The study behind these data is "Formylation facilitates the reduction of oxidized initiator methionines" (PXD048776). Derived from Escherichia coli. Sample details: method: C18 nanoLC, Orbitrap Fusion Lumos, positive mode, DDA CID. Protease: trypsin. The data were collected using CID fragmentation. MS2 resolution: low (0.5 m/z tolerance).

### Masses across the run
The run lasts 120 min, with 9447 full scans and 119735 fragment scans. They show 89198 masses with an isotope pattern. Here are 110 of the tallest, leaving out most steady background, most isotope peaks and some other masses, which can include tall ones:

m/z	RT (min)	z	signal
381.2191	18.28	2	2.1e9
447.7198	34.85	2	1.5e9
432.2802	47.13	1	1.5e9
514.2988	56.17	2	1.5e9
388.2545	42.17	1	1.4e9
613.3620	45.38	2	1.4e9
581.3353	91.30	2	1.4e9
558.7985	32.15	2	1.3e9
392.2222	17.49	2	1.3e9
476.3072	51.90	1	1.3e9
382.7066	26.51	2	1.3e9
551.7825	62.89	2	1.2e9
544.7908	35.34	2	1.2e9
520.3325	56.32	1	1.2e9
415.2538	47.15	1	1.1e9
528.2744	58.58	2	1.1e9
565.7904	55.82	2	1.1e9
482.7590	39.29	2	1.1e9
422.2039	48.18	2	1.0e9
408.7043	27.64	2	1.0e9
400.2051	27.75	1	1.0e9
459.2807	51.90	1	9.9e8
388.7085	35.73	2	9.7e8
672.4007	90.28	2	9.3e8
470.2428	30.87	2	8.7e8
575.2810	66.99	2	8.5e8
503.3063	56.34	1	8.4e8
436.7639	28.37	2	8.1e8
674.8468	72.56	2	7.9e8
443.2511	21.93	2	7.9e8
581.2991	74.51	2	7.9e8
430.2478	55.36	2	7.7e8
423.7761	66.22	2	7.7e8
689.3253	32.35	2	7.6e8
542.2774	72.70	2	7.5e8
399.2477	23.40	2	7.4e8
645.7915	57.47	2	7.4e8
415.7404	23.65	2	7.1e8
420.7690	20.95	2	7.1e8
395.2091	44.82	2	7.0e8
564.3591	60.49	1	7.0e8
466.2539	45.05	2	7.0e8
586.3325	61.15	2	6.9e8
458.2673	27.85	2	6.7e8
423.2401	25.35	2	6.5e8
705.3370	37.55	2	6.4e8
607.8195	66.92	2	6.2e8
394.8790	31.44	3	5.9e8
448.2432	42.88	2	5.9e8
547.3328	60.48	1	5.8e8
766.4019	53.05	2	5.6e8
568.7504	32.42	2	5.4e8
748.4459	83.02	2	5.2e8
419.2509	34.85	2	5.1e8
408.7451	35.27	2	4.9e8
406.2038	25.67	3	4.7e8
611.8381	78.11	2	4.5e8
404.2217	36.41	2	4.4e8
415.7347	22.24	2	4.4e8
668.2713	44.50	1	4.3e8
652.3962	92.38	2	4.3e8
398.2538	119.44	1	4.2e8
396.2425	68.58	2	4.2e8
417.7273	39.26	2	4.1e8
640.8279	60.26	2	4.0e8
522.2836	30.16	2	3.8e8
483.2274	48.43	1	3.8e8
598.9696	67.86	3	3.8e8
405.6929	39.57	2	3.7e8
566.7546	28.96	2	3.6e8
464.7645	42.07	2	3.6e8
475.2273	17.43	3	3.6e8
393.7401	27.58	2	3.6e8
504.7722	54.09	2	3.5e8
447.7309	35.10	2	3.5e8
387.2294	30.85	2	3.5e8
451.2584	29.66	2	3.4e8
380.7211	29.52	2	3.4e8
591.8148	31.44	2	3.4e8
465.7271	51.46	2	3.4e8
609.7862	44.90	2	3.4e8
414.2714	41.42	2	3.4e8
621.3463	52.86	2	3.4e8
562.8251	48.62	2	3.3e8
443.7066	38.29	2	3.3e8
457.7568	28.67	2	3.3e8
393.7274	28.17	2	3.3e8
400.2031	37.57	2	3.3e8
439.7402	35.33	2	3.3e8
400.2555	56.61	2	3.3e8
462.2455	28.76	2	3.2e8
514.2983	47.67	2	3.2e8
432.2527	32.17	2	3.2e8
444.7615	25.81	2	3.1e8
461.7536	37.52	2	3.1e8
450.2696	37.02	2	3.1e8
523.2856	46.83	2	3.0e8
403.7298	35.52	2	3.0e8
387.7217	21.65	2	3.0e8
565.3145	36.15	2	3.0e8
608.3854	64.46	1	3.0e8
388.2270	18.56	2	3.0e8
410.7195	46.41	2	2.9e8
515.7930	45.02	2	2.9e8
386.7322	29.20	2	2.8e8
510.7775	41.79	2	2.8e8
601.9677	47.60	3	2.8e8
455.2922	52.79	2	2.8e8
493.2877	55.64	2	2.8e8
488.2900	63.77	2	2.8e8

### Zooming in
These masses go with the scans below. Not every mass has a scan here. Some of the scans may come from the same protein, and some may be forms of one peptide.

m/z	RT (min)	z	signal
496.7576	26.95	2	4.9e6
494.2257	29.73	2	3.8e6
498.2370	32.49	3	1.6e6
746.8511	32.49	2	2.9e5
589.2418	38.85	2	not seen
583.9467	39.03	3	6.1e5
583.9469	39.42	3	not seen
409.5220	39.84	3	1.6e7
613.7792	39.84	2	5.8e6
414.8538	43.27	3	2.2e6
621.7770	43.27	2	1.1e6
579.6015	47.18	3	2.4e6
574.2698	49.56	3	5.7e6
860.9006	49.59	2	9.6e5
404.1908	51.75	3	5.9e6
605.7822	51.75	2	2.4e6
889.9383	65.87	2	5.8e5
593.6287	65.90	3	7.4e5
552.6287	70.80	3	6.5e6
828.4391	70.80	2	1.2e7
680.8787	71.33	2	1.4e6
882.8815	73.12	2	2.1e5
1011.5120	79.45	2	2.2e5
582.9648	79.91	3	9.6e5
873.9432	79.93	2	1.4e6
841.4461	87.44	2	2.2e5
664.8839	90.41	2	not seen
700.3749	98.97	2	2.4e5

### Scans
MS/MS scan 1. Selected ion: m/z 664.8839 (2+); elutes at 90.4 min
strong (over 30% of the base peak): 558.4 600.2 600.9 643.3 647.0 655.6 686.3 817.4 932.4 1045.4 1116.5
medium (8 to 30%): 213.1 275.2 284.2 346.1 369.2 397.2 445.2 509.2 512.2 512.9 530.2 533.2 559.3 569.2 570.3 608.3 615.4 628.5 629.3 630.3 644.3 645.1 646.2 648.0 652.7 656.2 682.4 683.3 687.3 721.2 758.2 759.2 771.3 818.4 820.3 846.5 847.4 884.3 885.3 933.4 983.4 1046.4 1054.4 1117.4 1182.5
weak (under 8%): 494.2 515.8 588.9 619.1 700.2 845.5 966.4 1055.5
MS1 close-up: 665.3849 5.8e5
Peaks accounted for: 275.2 y(3) | 346.1 y(4) | 445.2 y(5) | 558.4 y(6) | 629.3 y(7) | 686.3 y(8) | 817.4 y(9) | 932.4 y(10) | 1045.4 y(11) | 1116.5 y(12) | 213.1 b(2) | 284.2 b(3) | 397.2 b(4) | 512.2 b(5) | 643.3 b(6) | 700.2 b(7) | 771.3 b(8) | 884.3 b(9) | 983.4 b(10) | 1054.4 b(11) | 1182.5 b(13) | 494.2 b(5)-H2O | 966.4 b(10)-NH3 | 369.2 a(4) | 615.4 y(13)^2 or a(6) | 655.6 precursor-H2O^2 | 559.3 y(6) 13C | 630.3 y(7) 13C | 644.3 b(6) 13C | 687.3 y(8) 13C | 818.4 y(9) 13C | 885.3 b(9) 13C | 933.4 y(10) 13C | 1046.4 y(11) 13C | 1055.5 b(11) 13C | 1117.4 y(12) 13C
ID: VLALDMGALVAGAK
Probability: 99%
Source protein: Chaperone protein ClpB (clpB, P63285)

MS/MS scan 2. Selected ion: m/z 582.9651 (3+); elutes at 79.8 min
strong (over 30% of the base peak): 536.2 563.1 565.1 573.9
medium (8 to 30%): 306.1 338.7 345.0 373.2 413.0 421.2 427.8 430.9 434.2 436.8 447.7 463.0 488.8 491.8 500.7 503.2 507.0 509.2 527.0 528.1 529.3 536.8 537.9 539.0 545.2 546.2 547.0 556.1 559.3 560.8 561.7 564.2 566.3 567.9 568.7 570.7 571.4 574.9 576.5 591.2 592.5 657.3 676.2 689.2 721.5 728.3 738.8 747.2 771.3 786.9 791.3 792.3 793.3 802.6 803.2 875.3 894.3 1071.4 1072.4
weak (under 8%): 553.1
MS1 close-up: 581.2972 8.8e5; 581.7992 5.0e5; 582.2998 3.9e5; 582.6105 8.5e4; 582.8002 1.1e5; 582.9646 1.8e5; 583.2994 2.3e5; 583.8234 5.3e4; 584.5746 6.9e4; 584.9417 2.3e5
Peaks accounted for: 306.1 y(2) | 434.2 y(3) | 563.1 y(4) | 676.2 y(5) | 747.2 y(6) | 875.3 y(7) | 488.8 y(8)^2 | 738.8 y(13)^2 | 771.3 b(9) | 436.8 b(10)^2 | 500.7 b(11)^2 | 1071.4 b(12) | 536.2 b(12)^2 | 657.3 b(14)^2 | 721.5 b(15)^2 | 786.9 b(16)^2 | 545.2 y(9)^2 or y(4)-H2O | 564.2 y(4) 13C | 1072.4 b(12) 13C
ID: AAGATTANITQAIEQMR
Probability: 99%
Source protein: Chaperone protein ClpB (clpB, P63285)

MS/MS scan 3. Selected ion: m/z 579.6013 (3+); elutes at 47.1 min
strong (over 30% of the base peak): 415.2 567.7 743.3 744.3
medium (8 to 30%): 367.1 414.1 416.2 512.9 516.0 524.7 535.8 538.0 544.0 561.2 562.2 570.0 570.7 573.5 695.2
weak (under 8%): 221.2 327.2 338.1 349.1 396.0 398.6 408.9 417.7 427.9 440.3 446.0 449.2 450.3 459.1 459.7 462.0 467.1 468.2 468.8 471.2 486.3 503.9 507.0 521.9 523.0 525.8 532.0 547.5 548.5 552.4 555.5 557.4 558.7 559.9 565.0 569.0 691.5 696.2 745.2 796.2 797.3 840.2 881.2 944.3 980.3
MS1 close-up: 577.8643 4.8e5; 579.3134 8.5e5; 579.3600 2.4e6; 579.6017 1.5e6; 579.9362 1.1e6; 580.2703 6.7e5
Peaks accounted for: no ion series assigned
ID: unidentified

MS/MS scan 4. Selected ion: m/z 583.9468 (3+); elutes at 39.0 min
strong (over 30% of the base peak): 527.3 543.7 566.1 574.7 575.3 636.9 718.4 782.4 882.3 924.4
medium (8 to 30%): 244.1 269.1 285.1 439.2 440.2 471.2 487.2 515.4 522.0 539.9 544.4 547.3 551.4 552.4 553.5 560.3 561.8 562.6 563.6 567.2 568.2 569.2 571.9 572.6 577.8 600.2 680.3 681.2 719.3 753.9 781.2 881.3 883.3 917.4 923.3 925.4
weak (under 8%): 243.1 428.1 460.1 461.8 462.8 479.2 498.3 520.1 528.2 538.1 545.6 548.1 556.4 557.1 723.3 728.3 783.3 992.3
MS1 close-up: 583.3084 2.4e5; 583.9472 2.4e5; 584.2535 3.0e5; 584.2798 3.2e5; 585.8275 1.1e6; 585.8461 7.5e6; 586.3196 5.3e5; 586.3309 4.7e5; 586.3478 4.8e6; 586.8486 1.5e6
Peaks accounted for: 527.3 y(5) | 515.4 y(9)^2 | 543.7 y(10)^2 | 636.9 y(12)^2 | 718.4 y(13)^2 | 753.9 y(14)^2 | 782.4 y(15)^2 | 522.0 y(15)^3 | 244.1 b(3) | 460.1 b(5)-H2O | 575.3 b(6)-H2O | 528.2 y(5) 13C
ID: ADGAM[Dioxidation]DAGNM[Oxidation]LKPALAR
Probability: 40%
Source protein: Chaperone protein ClpB (clpB, P63285), if the peptide is right

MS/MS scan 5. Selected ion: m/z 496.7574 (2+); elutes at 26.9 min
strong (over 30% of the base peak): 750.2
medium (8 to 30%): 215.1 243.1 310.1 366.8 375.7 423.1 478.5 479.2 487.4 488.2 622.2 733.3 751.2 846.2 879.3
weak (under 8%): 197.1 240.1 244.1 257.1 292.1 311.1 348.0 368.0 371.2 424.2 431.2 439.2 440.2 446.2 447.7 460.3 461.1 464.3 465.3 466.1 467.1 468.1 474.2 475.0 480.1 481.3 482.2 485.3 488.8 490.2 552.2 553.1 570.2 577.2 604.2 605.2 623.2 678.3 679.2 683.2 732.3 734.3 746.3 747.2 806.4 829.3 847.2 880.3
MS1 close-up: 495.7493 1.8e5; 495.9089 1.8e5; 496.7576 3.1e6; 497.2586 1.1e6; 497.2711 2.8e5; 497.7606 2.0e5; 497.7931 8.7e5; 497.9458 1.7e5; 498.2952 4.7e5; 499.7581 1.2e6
Peaks accounted for: 310.1 y(2) | 423.1 y(3) | 622.2 y(5) | 750.2 y(6) | 375.7 y(6)^2 | 879.3 y(7) | 243.1 b(2) | 371.2 b(3) | 570.2 b(5) | 683.2 b(6) | 846.2 b(7) | 292.1 y(2)-H2O | 604.2 y(5)-H2O | 605.2 y(5)-NH3 | 732.3 y(6)-H2O | 733.3 y(6)-NH3 | 552.2 b(5)-H2O | 553.1 b(5)-NH3 | 829.3 b(7)-NH3 | 215.1 a(2) | 487.4 precursor-H2O^2 | 424.2 y(3) 13C | 623.2 y(5) 13C | 734.3 y(6)-NH3 13C | 751.2 y(6) 13C | 847.2 b(7) 13C | 880.3 y(7) 13C
ID: LEQQALM[Dioxidation]K
Probability: 90%
Source protein: Chaperone protein ClpB (clpB, P63285)

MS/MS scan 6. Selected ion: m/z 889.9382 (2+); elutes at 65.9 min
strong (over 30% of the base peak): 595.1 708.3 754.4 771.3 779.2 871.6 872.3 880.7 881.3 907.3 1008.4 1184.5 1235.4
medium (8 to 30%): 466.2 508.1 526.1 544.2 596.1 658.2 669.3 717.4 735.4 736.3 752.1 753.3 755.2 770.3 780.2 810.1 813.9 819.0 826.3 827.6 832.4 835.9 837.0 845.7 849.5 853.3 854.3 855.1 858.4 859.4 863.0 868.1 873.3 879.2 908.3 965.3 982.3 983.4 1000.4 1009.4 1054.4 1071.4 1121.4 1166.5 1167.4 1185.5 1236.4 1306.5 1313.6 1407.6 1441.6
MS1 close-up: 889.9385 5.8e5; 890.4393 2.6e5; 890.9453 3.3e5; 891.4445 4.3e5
Compared with scan 2, this peptide measures about 31.99 Da heavier. Recurring here: scan 2's b(9) and b(12). Moved by the same mass: that scan's y(3) to 466.2, y(4) to 595.1, y(5) to 708.3, y(6) to 779.2, y(7) to 907.3.
Peaks accounted for: 466.2 y(3) | 595.1 y(4) | 708.3 y(5) | 779.2 y(6) | 907.3 y(7) | 1008.4 y(8) | 1121.4 y(9) | 1235.4 y(10) | 1306.5 y(11) | 1407.6 y(12) | 819.0 y(15)^2 | 544.2 b(7) | 658.2 b(8) | 771.3 b(9) | 872.3 b(10) | 1000.4 b(11) | 1071.4 b(12) | 1184.5 b(13) | 1313.6 b(14) | 1441.6 b(15) | 526.1 b(7)-H2O | 753.3 b(9)-H2O | 982.3 b(11)-H2O | 1054.4 b(12)-NH3 | 1166.5 b(13)-H2O | 1167.4 b(13)-NH3 | 854.3 b(10)-H2O or y(16)^2 | 880.7 precursor-H2O^2 | 596.1 y(4) 13C | 780.2 y(6) 13C | 873.3 b(10) 13C | 908.3 y(7) 13C | 983.4 b(11)-H2O 13C | 1009.4 y(8) 13C | 1185.5 b(13) 13C | 1236.4 y(10) 13C
ID: AAGATTANITQAIEQM[Dioxidation]R
Probability: 85%
Source protein: Chaperone protein ClpB (clpB, P63285)

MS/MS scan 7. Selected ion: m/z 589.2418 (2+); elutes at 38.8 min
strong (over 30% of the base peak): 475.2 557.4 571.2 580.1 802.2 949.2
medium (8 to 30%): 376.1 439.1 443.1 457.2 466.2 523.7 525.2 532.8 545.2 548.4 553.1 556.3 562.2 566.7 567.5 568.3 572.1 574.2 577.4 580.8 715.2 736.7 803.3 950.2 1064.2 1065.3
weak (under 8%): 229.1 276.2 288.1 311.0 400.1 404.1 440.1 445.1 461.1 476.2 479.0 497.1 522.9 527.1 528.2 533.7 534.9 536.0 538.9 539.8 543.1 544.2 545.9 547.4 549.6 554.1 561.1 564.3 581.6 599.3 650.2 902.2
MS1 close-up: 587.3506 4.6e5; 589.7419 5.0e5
Peaks accounted for: 276.2 y(2) | 439.1 y(3) | 715.2 y(5) | 802.2 y(6) | 949.2 y(7) | 475.2 y(7)^2 | 1064.2 y(8) | 532.8 y(8)^2 | 229.1 b(2) | 376.1 b(3) | 902.2 b(7) | 466.2 y(7)-H2O^2 | 523.7 y(8)-H2O^2 | 445.1 b(4)-H2O | 574.2 b(5)-H2O | 580.1 precursor-H2O^2 | 803.3 y(6) 13C | 950.2 y(7) 13C | 1065.3 y(8) 13C
ID: IDM[Oxidation]SEFM[Dioxidation]EK
Probability: 90%
Source protein: Chaperone protein ClpB (clpB, P63285)

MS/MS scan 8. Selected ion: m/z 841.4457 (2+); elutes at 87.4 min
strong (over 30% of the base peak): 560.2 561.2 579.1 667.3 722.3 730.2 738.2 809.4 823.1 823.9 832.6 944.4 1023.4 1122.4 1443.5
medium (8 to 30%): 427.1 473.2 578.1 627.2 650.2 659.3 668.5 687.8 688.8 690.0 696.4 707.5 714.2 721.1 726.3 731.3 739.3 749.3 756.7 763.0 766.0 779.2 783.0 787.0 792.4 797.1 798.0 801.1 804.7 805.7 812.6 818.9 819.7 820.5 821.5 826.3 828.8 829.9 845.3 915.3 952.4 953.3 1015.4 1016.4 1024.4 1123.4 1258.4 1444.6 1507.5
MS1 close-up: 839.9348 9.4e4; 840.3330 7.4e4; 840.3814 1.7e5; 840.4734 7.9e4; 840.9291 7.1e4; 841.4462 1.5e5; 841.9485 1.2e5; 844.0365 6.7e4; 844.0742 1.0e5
Peaks accounted for: 473.2 y(4) | 560.2 y(5) | 659.3 y(6) | 730.2 y(7) | 845.3 y(8) | 944.4 y(9) | 1015.4 y(10) | 1258.4 y(12) | 1443.5 y(14) | 722.3 y(14)^2 | 667.3 b(6) | 738.2 b(7) | 952.4 b(9) | 1023.4 b(10) | 1122.4 b(11) | 1507.5 b(15) | 650.2 b(6)-NH3 | 721.1 b(7)-NH3 | 832.6 precursor-H2O^2 | 561.2 y(5) 13C | 739.3 b(7) 13C | 953.3 b(9) 13C | 1016.4 y(10) 13C | 1024.4 b(10) 13C | 1123.4 b(11) 13C | 1444.6 y(14) 13C
ID: [Delta:H(2)C(2)]-VIGQNEAVDAVSNAIR
Probability: 85%
Source protein: Chaperone protein ClpB (clpB, P63285)

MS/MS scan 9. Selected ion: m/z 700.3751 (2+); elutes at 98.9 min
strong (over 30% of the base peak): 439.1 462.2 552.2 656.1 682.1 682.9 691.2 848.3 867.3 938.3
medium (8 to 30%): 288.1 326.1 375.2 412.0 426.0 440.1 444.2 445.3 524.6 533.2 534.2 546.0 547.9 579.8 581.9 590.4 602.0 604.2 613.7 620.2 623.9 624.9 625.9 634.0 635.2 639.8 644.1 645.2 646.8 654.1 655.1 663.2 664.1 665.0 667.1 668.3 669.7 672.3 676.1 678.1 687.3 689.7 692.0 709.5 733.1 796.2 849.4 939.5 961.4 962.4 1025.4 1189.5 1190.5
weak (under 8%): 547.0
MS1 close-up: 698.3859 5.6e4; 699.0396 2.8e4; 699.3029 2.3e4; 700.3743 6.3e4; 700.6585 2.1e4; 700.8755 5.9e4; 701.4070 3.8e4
Peaks accounted for: 288.1 y(2) | 375.2 y(3) | 462.2 y(4) | 533.2 y(5) | 604.2 y(6) | 733.1 y(7) | 848.3 y(8) | 961.4 y(9) | 1189.5 y(11) | 326.1 b(3) | 439.1 b(4) | 552.2 b(5) | 796.2 b(7) | 867.3 b(8) | 938.3 b(9) | 1025.4 b(10) | 444.2 y(4)-H2O | 691.2 precursor-H2O^2 | 440.1 b(4) 13C | 939.5 b(9) 13C | 962.4 y(9) 13C | 1190.5 y(11) 13C
ID: [Delta:H(2)C(2)]-AIDLIDEAASSIR
Probability: 85%
Source protein: Chaperone protein ClpB (clpB, P63285)

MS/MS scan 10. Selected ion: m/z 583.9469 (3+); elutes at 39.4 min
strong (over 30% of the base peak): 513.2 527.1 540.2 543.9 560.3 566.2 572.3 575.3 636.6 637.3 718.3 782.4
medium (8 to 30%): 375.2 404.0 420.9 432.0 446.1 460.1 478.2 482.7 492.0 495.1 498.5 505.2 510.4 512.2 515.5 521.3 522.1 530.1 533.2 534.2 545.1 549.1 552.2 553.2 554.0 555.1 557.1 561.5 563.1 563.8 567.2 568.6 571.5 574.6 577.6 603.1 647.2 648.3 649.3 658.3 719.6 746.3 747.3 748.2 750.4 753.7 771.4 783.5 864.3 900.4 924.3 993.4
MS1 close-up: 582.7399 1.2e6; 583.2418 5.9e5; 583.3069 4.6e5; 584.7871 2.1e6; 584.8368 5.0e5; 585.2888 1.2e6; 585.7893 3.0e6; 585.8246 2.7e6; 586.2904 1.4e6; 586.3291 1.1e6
Peaks accounted for: 527.1 y(5) | 515.5 y(9)^2 | 543.9 y(10)^2 | 636.6 y(12)^2 | 718.3 y(13)^2 | 782.4 y(15)^2 | 560.3 y(16)^3 | 478.2 b(5) | 492.0 b(10)^2
ID: ADGAM[Dioxidation]DAGNM[Oxidation]LKPALAR
Probability: 40%
Source protein: Chaperone protein ClpB (clpB, P63285), if the peptide is right

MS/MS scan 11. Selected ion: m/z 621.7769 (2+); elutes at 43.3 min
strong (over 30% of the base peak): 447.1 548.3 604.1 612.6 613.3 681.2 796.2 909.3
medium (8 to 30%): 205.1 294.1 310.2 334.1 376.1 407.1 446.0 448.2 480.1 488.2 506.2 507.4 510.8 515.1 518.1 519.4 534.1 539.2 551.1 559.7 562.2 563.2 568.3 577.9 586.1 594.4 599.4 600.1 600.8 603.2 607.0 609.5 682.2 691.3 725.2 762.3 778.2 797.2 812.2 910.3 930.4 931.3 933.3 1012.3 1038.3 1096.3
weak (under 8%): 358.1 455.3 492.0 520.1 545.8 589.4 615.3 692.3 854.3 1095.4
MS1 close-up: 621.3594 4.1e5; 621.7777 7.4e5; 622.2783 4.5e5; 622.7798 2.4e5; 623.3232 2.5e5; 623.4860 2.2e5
Peaks accounted for: 310.2 y(2) | 518.1 y(4) | 681.2 y(5) | 796.2 y(6) | 909.3 y(7) | 455.3 y(7)^2 | 1038.3 y(8) | 520.1 y(8)^2 | 1095.4 y(9) | 548.3 y(9)^2 | 205.1 b(2) | 334.1 b(3) | 562.2 b(5) | 725.2 b(6) | 933.3 b(8) | 1096.3 b(9) | 534.1 a(5) | 447.1 y(3) or b(4) | 778.2 y(6)-H2O or b(7)-H2O | 612.6 precursor-H2O^2 | 563.2 b(5) 13C | 682.2 y(5) 13C | 797.2 y(6) 13C | 910.3 y(7) 13C
ID: FGELDYAHM[Dioxidation]K
Probability: 90%
Source protein: Chaperone protein ClpB (clpB, P63285)

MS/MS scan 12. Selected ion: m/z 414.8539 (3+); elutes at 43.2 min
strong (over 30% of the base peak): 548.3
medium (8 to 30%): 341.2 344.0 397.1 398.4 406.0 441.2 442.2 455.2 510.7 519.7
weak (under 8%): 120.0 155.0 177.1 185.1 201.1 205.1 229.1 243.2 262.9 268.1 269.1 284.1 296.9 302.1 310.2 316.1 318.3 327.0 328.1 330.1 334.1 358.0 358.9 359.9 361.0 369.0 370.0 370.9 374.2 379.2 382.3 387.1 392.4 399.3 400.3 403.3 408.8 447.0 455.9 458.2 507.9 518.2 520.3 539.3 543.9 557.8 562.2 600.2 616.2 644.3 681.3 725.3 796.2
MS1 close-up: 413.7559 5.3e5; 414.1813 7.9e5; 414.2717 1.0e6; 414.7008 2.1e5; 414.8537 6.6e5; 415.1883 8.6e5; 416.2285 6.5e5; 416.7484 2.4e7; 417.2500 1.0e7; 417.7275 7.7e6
Same neutral mass as scan 11, in a different charge state and at about the same time. A modification may sit on another residue here, which would move the fragments between the two sites. Recurring here: scan 11's b(3), b(5), b(6), y(4), y(5), y(7)^2, y(8)^2 and y(9)^2.
Peaks accounted for: 518.2 y(4) | 681.3 y(5) | 341.2 y(5)^2 | 455.2 y(7)^2 | 519.7 y(8)^2 | 548.3 y(9)^2 | 205.1 b(2) | 334.1 b(3) | 562.2 b(5) | 725.3 b(6) | 510.7 y(8)-H2O^2 | 398.4 y(6)^2 or b(7)^2
ID: FGELDYAH[Oxidation]M[Oxidation]K
Probability: 70%
Source protein: Chaperone protein ClpB (clpB, P63285), if the peptide is right

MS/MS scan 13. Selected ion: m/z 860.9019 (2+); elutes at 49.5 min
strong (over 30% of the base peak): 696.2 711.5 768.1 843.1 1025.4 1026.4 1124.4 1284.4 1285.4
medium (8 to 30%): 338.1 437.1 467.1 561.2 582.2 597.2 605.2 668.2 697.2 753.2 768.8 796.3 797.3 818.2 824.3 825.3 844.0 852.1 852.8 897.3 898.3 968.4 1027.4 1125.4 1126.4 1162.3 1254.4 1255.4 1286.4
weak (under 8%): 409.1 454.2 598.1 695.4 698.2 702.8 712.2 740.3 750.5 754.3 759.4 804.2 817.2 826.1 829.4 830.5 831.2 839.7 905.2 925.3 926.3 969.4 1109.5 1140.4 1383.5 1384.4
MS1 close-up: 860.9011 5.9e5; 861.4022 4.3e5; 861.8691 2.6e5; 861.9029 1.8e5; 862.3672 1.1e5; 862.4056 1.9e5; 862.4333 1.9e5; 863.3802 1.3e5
Peaks accounted for: 338.1 y(2) | 467.1 y(3) | 582.2 y(4) | 695.4 y(5) | 796.3 y(6) | 897.3 y(7) | 968.4 y(8) | 1025.4 y(9) | 1124.4 y(10) | 1284.4 y(11) | 711.5 y(12)^2 | 768.1 y(13)^2 | 437.1 b(4) | 597.2 b(5) | 696.2 b(6) | 753.2 b(7) | 824.3 b(8) | 925.3 b(9) | 1254.4 b(12) | 1383.5 b(13) | 409.1 a(4) | 668.2 a(6) | 852.1 precursor-H2O^2 | 852.8 precursor-NH3^2 | 598.1 b(5) 13C | 697.2 b(6) 13C | 754.3 b(7) 13C | 969.4 y(8) 13C | 1125.4 y(10) 13C | 1255.4 b(12) 13C | 1384.4 b(13) 13C
ID: GELHC[Carbamidomethyl]VGATTLDEYR
Probability: 99%
Source protein: Chaperone protein ClpB (clpB, P63285)

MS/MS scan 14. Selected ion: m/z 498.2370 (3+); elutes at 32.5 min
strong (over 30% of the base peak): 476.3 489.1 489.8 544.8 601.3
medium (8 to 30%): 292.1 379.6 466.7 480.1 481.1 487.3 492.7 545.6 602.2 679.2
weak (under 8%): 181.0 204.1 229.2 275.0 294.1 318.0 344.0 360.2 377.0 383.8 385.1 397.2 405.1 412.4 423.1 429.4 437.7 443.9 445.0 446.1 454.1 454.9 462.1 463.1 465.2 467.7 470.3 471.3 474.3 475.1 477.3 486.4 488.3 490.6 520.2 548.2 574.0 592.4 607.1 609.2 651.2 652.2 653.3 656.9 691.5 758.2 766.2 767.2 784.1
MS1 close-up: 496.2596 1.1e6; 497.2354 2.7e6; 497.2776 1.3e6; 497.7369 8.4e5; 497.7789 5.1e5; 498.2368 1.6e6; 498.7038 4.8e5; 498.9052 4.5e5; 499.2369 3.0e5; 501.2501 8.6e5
Peaks accounted for: 379.6 y(6)^2 | 487.3 y(8)^2 | 544.8 y(9)^2 | 601.3 y(10)^2 | 292.1 b(2) | 405.1 b(3) | 520.2 b(4) | 492.7 precursor-H2O^3
ID: M[Dioxidation]QIDSKPEELDR
Probability: 90%
Source protein: Chaperone protein ClpB (clpB, P63285)

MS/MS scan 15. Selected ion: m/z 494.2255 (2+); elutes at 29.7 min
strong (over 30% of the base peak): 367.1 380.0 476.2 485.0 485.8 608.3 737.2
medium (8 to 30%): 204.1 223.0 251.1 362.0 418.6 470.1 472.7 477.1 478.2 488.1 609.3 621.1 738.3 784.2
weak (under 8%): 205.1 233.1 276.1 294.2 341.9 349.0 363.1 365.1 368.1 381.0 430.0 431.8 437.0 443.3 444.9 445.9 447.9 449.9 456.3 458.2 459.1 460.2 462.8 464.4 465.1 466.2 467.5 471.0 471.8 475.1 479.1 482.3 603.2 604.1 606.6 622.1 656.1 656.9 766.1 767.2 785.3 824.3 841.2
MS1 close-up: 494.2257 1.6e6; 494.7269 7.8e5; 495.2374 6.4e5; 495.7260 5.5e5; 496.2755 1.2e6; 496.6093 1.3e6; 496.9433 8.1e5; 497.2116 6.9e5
Peaks accounted for: 204.1 y(2) | 367.1 y(3) | 608.3 y(5) | 737.2 y(6) | 251.1 b(2) | 380.0 b(3) | 621.1 b(5) | 784.2 b(6) | 841.2 b(7) | 478.2 y(4)-NH3 | 233.1 b(2)-H2O | 362.0 b(3)-H2O | 475.1 b(4)-H2O | 603.2 b(5)-H2O | 604.1 b(5)-NH3 | 766.1 b(6)-H2O | 223.0 a(2) | 485.0 precursor-H2O^2 | 363.1 b(3)-H2O 13C | 368.1 y(3) 13C | 381.0 b(3) 13C | 479.1 y(4)-NH3 13C | 609.3 y(5) 13C | 622.1 b(5) 13C | 738.3 y(6) 13C | 785.3 b(6) 13C
ID: M[Dioxidation]SELQYGK
Probability: 90%
Source protein: Chaperone protein ClpB (clpB, P63285)

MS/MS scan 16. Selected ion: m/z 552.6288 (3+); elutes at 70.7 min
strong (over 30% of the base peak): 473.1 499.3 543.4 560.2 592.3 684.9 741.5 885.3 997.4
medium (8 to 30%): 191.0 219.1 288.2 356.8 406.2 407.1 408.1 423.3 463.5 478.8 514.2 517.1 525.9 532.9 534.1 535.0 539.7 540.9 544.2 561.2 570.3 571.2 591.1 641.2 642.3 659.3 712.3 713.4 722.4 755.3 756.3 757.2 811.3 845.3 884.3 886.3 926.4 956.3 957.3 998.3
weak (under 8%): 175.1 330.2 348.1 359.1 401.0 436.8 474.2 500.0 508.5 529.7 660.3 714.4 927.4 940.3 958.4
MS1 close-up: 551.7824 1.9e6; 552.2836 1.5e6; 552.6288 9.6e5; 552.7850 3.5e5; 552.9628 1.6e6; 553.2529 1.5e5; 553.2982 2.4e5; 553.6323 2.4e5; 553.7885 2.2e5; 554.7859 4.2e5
Relative to scan 8, the neutral mass is about 26.01 Da lighter. Recurring here: scan 8's y(4), y(5), y(6), y(8) and y(14)^2. Moved by the same mass: that scan's b(6) to 641.2, b(7) to 712.3, b(9) to 926.4, b(10) to 997.4.
Peaks accounted for: 175.1 y(1) | 288.2 y(2) | 359.1 y(3) | 473.1 y(4) | 560.2 y(5) | 659.3 y(6) | 330.2 y(6)^2 | 845.3 y(8) | 423.3 y(8)^2 | 508.5 y(10)^2 | 722.4 y(14)^2 | 641.2 b(6) | 712.3 b(7) | 811.3 b(8) | 406.2 b(8)^2 | 926.4 b(9) | 997.4 b(10) | 499.3 b(10)^2 | 592.3 b(12)^2 | 684.9 b(14)^2 | 741.5 b(15)^2 | 642.3 y(6)-NH3 | 539.7 b(11)-H2O^2 | 474.2 y(4) 13C | 561.2 y(5) 13C | 660.3 y(6) 13C | 998.3 b(10) 13C
ID: VIGQNEAVDAVSNAIR
Probability: 99%
Source protein: Chaperone protein ClpB (clpB, P63285)

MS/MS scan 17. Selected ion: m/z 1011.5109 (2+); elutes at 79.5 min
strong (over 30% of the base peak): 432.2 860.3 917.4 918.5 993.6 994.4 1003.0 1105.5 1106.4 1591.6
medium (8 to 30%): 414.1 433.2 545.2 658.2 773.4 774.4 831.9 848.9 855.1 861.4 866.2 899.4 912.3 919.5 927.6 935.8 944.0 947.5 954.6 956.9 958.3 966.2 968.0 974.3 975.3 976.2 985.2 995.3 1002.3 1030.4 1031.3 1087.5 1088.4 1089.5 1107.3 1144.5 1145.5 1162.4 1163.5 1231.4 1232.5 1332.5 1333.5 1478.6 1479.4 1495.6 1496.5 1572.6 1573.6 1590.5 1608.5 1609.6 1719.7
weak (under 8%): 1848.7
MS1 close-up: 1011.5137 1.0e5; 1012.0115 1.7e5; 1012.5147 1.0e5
Peaks accounted for: 432.2 y(3) | 545.2 y(4) | 658.2 y(5) | 773.4 y(6) | 860.3 y(7) | 917.4 y(8) | 1030.4 y(9) | 1144.5 y(10) | 1332.5 y(12) | 1495.6 y(13) | 954.6 y(17)^2 | 414.1 b(4) | 1105.5 b(10) | 1162.4 b(11) | 899.4 y(8)-H2O | 1478.6 y(13)-NH3 | 974.3 b(9)-H2O | 975.3 b(9)-NH3 | 1087.5 b(10)-H2O | 1088.4 b(10)-NH3 | 1232.5 b(12)-NH3 | 1572.6 b(15)-H2O | 1573.6 b(15)-NH3 | 1231.4 y(11) or b(12)-H2O | 1002.3 precursor-H2O^2 | 433.2 y(3) 13C | 774.4 y(6) 13C | 861.4 y(7) 13C | 918.5 y(8) 13C | 1089.5 b(10)-NH3 13C | 1333.5 y(12) 13C | 1479.4 y(13)-NH3 13C | 1496.5 y(13) 13C
ID: NTVVIM[Dioxidation]TSNLGSDLIQER
Probability: 90%
Source protein: Chaperone protein ClpB (clpB, P63285)

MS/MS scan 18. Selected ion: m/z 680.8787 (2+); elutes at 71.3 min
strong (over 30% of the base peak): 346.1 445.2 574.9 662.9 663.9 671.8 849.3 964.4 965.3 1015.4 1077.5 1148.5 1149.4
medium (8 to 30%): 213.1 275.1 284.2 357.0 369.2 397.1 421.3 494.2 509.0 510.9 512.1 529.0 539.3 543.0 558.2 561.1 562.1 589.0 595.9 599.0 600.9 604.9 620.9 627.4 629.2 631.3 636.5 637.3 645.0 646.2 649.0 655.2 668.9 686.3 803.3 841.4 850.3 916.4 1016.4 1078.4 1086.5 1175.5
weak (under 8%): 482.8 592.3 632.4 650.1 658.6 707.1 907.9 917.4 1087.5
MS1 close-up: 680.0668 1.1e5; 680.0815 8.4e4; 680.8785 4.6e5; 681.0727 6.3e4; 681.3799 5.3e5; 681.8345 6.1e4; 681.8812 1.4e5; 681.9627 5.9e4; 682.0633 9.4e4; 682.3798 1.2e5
Compared with scan 1, the neutral mass is about 31.99 Da heavier. The peaks in common include scan 1's b(4), b(5), y(3), y(4), y(5), y(6), y(7) and y(8). Shifted by that mass: that scan's b(8) to 803.3, b(9) to 916.4, b(10) to 1015.4, b(11) to 1086.5, y(9) to 849.3.
Peaks accounted for: 275.1 y(3) | 346.1 y(4) | 445.2 y(5) | 558.2 y(6) | 629.2 y(7) | 686.3 y(8) | 849.3 y(9) | 964.4 y(10) | 482.8 y(10)^2 | 1077.5 y(11) | 539.3 y(11)^2 | 1148.5 y(12) | 574.9 y(12)^2 | 631.3 y(13)^2 | 213.1 b(2) | 284.2 b(3) | 397.1 b(4) | 512.1 b(5) | 803.3 b(8) | 916.4 b(9) | 1015.4 b(10) | 1086.5 b(11) | 494.2 b(5)-H2O | 369.2 a(4) | 671.8 precursor-H2O^2 | 850.3 y(9) 13C | 917.4 b(9) 13C | 965.3 y(10) 13C | 1016.4 b(10) 13C | 1078.4 y(11) 13C | 1087.5 b(11) 13C | 1149.4 y(12) 13C
ID: VLALDM[Dioxidation]GALVAGAK
Probability: 90%
Source protein: Chaperone protein ClpB (clpB, P63285)

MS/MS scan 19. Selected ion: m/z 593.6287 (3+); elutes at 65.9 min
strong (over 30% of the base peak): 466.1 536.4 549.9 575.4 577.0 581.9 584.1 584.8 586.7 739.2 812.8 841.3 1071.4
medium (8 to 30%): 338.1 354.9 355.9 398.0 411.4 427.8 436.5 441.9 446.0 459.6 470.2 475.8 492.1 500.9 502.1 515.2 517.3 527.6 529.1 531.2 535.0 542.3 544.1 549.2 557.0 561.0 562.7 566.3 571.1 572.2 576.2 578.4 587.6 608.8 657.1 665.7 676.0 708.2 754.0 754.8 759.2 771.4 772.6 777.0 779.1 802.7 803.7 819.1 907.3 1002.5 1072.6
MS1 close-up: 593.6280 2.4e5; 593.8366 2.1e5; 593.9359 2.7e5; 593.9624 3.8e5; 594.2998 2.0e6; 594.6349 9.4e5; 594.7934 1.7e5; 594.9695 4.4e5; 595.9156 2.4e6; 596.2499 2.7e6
Same neutral mass as scan 6, in a different charge state and at about the same time. Recurring here: scan 6's b(7), b(9), b(12), y(3), y(5), y(6), y(7) and y(15)^2.
Peaks accounted for: 338.1 y(2) | 466.1 y(3) | 708.2 y(5) | 779.1 y(6) | 907.3 y(7) | 754.8 y(13)^2 | 819.1 y(15)^2 | 544.1 b(7) | 771.4 b(9) | 436.5 b(10)^2 | 500.9 b(11)^2 | 1071.4 b(12) | 536.4 b(12)^2 | 584.1 b(13)-H2O^2 | 1072.6 b(12) 13C
ID: AAGATTANITQAIEQM[Dioxidation]R
Probability: 90%
Source protein: Chaperone protein ClpB (clpB, P63285)

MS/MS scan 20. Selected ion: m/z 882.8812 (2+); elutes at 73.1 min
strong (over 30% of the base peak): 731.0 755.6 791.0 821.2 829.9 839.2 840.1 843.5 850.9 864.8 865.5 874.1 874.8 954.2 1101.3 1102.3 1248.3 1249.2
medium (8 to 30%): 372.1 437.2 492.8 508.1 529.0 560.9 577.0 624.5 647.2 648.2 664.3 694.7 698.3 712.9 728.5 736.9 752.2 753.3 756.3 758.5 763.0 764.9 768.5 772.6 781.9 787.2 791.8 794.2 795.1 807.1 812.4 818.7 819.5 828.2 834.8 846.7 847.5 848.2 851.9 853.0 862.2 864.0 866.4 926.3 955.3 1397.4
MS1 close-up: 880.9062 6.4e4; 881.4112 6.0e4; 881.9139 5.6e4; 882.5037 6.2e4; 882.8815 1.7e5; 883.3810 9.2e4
Peaks accounted for: 437.2 y(3) | 508.1 y(4) | 752.2 y(6) | 839.2 y(7) | 954.2 y(8) | 1101.3 y(9) | 1248.3 y(10) | 698.3 y(11)^2 | 755.6 y(12)^2 | 791.0 y(13)^2 | 926.3 b(8) | 647.2 b(6)-NH3 | 794.2 b(7)-NH3 | 874.1 precursor-H2O^2 | 840.1 y(7) 13C | 955.3 y(8) 13C | 1102.3 y(9) 13C
ID: ALANFM[Oxidation]FDSDEAM[Dioxidation]VR
Probability: 85%
Source protein: Chaperone protein ClpB (clpB, P63285)

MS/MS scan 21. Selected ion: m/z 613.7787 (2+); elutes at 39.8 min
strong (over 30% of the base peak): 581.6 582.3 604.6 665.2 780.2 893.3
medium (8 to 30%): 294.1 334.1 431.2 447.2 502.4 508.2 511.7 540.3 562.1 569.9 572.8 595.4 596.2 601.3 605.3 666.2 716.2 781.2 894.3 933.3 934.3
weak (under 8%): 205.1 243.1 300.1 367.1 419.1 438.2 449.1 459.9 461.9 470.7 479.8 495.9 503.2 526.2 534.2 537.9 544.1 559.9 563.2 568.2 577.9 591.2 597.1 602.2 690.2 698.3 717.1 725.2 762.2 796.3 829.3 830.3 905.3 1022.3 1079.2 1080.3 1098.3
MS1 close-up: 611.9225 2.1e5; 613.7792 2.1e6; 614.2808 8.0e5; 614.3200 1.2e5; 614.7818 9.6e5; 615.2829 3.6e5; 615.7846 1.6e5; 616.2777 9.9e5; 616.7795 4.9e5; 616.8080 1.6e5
Relative to scan 11, the neutral mass is about 16.00 Da lighter. Shared peaks include scan 11's b(2), b(3), b(5), b(6) and b(8). Moved by the same mass: scan 11's b(9) to 1080.3, y(2) to 294.1, y(5) to 665.2, y(6) to 780.2, y(7) to 893.3.
Peaks accounted for: 294.1 y(2) | 431.2 y(3) | 665.2 y(5) | 780.2 y(6) | 893.3 y(7) | 1022.3 y(8) | 511.7 y(8)^2 | 540.3 y(9)^2 | 205.1 b(2) | 334.1 b(3) | 447.2 b(4) | 562.1 b(5) | 725.2 b(6) | 796.3 b(7) | 933.3 b(8) | 1080.3 b(9) | 762.2 y(6)-H2O | 544.1 b(5)-H2O | 419.1 a(4) | 534.2 a(5) | 604.6 precursor-H2O^2 | 563.2 b(5) 13C | 666.2 y(5) 13C | 781.2 y(6) 13C | 894.3 y(7) 13C | 934.3 b(8) 13C
ID: FGELDYAHM[Oxidation]K
Probability: 99%
Source protein: Chaperone protein ClpB (clpB, P63285)

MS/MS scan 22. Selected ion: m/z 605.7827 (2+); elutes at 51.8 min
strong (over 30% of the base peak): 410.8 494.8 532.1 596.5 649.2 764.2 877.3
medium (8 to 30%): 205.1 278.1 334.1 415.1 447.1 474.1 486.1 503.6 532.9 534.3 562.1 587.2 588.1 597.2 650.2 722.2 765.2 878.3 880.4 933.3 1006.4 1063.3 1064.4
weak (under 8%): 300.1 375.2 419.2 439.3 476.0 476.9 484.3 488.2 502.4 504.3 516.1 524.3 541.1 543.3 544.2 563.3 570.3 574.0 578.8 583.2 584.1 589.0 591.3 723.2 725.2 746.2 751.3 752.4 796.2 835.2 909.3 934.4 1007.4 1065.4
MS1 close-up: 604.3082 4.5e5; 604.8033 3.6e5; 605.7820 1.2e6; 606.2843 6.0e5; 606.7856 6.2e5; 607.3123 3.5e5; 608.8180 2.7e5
Compared with scan 21, this peptide measures about 15.99 Da lighter. Recurring here: scan 21's b(2), b(3), b(4), b(5), b(6), b(7) and b(8). Moved by the same mass: that scan's b(9) to 1064.4, y(2) to 278.1, y(3) to 415.1, y(5) to 649.2, y(6) to 764.2.
Peaks accounted for: 278.1 y(2) | 415.1 y(3) | 486.1 y(4) | 649.2 y(5) | 764.2 y(6) | 877.3 y(7) | 1006.4 y(8) | 503.6 y(8)^2 | 1063.3 y(9) | 532.1 y(9)^2 | 205.1 b(2) | 334.1 b(3) | 447.1 b(4) | 562.1 b(5) | 725.2 b(6) | 796.2 b(7) | 933.3 b(8) | 1064.4 b(9) | 746.2 y(6)-H2O | 494.8 y(8)-H2O^2 | 544.2 b(5)-H2O | 419.2 a(4) | 596.5 precursor-H2O^2 | 563.3 b(5) 13C | 650.2 y(5) 13C | 765.2 y(6) 13C | 878.3 y(7) 13C | 934.4 b(8) 13C | 1007.4 y(8) 13C | 1065.4 b(9) 13C
ID: FGELDYAHMK
Probability: 99%
Source protein: Chaperone protein ClpB (clpB, P63285)

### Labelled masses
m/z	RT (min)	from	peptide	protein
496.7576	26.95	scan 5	LEQQALM[Dioxidation]K	clpB
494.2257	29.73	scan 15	M[Dioxidation]SELQYGK	clpB
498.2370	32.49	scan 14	M[Dioxidation]QIDSKPEELDR	clpB
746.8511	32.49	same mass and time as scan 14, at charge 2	M[Dioxidation]QIDSKPEELDR	clpB
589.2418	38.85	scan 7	IDM[Oxidation]SEFM[Dioxidation]EK	clpB
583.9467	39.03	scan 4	ADGAM[Dioxidation]DAGNM[Oxidation]LKPALAR (only a guess)	clpB, if the peptide is right
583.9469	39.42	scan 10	ADGAM[Dioxidation]DAGNM[Oxidation]LKPALAR (only a guess)	clpB, if the peptide is right
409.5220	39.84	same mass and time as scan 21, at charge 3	FGELDYAHM[Oxidation]K	clpB
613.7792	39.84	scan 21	FGELDYAHM[Oxidation]K	clpB
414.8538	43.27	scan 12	FGELDYAH[Oxidation]M[Oxidation]K (uncertain)	clpB, if the peptide is right
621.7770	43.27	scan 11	FGELDYAHM[Dioxidation]K	clpB
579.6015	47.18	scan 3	unknown	-
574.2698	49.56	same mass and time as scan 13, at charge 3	GELHC[Carbamidomethyl]VGATTLDEYR	clpB
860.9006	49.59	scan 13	GELHC[Carbamidomethyl]VGATTLDEYR	clpB
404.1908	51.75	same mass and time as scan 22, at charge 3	FGELDYAHMK	clpB
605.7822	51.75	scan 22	FGELDYAHMK	clpB
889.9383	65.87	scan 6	AAGATTANITQAIEQM[Dioxidation]R	clpB
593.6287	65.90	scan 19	AAGATTANITQAIEQM[Dioxidation]R	clpB
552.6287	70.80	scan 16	VIGQNEAVDAVSNAIR	clpB
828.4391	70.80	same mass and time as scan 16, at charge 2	VIGQNEAVDAVSNAIR	clpB
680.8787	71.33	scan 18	VLALDM[Dioxidation]GALVAGAK	clpB
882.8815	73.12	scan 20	ALANFM[Oxidation]FDSDEAM[Dioxidation]VR	clpB
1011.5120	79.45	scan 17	NTVVIM[Dioxidation]TSNLGSDLIQER	clpB
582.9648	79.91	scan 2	AAGATTANITQAIEQMR	clpB
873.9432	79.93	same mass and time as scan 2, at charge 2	AAGATTANITQAIEQMR	clpB
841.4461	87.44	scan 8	[Delta:H(2)C(2)]-VIGQNEAVDAVSNAIR	clpB
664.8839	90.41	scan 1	VLALDMGALVAGAK	clpB
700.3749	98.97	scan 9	[Delta:H(2)C(2)]-AIDLIDEAASSIR	clpB

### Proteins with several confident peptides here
- Scans 1, 2, 5, 6, 7, 8, 9, 11, 13, 14, 15, 16, 17, 18, 19, 20, 21 and 22: 12 peptides of Chaperone protein ClpB (clpB, P63285). These scans cover residues 128-144, 237-250, 306-320, 390-414, 424-431, 498-505, 570-585, 617-640 and 711-738 of its 857 residues. Scans 4, 10 and 12 may belong here too.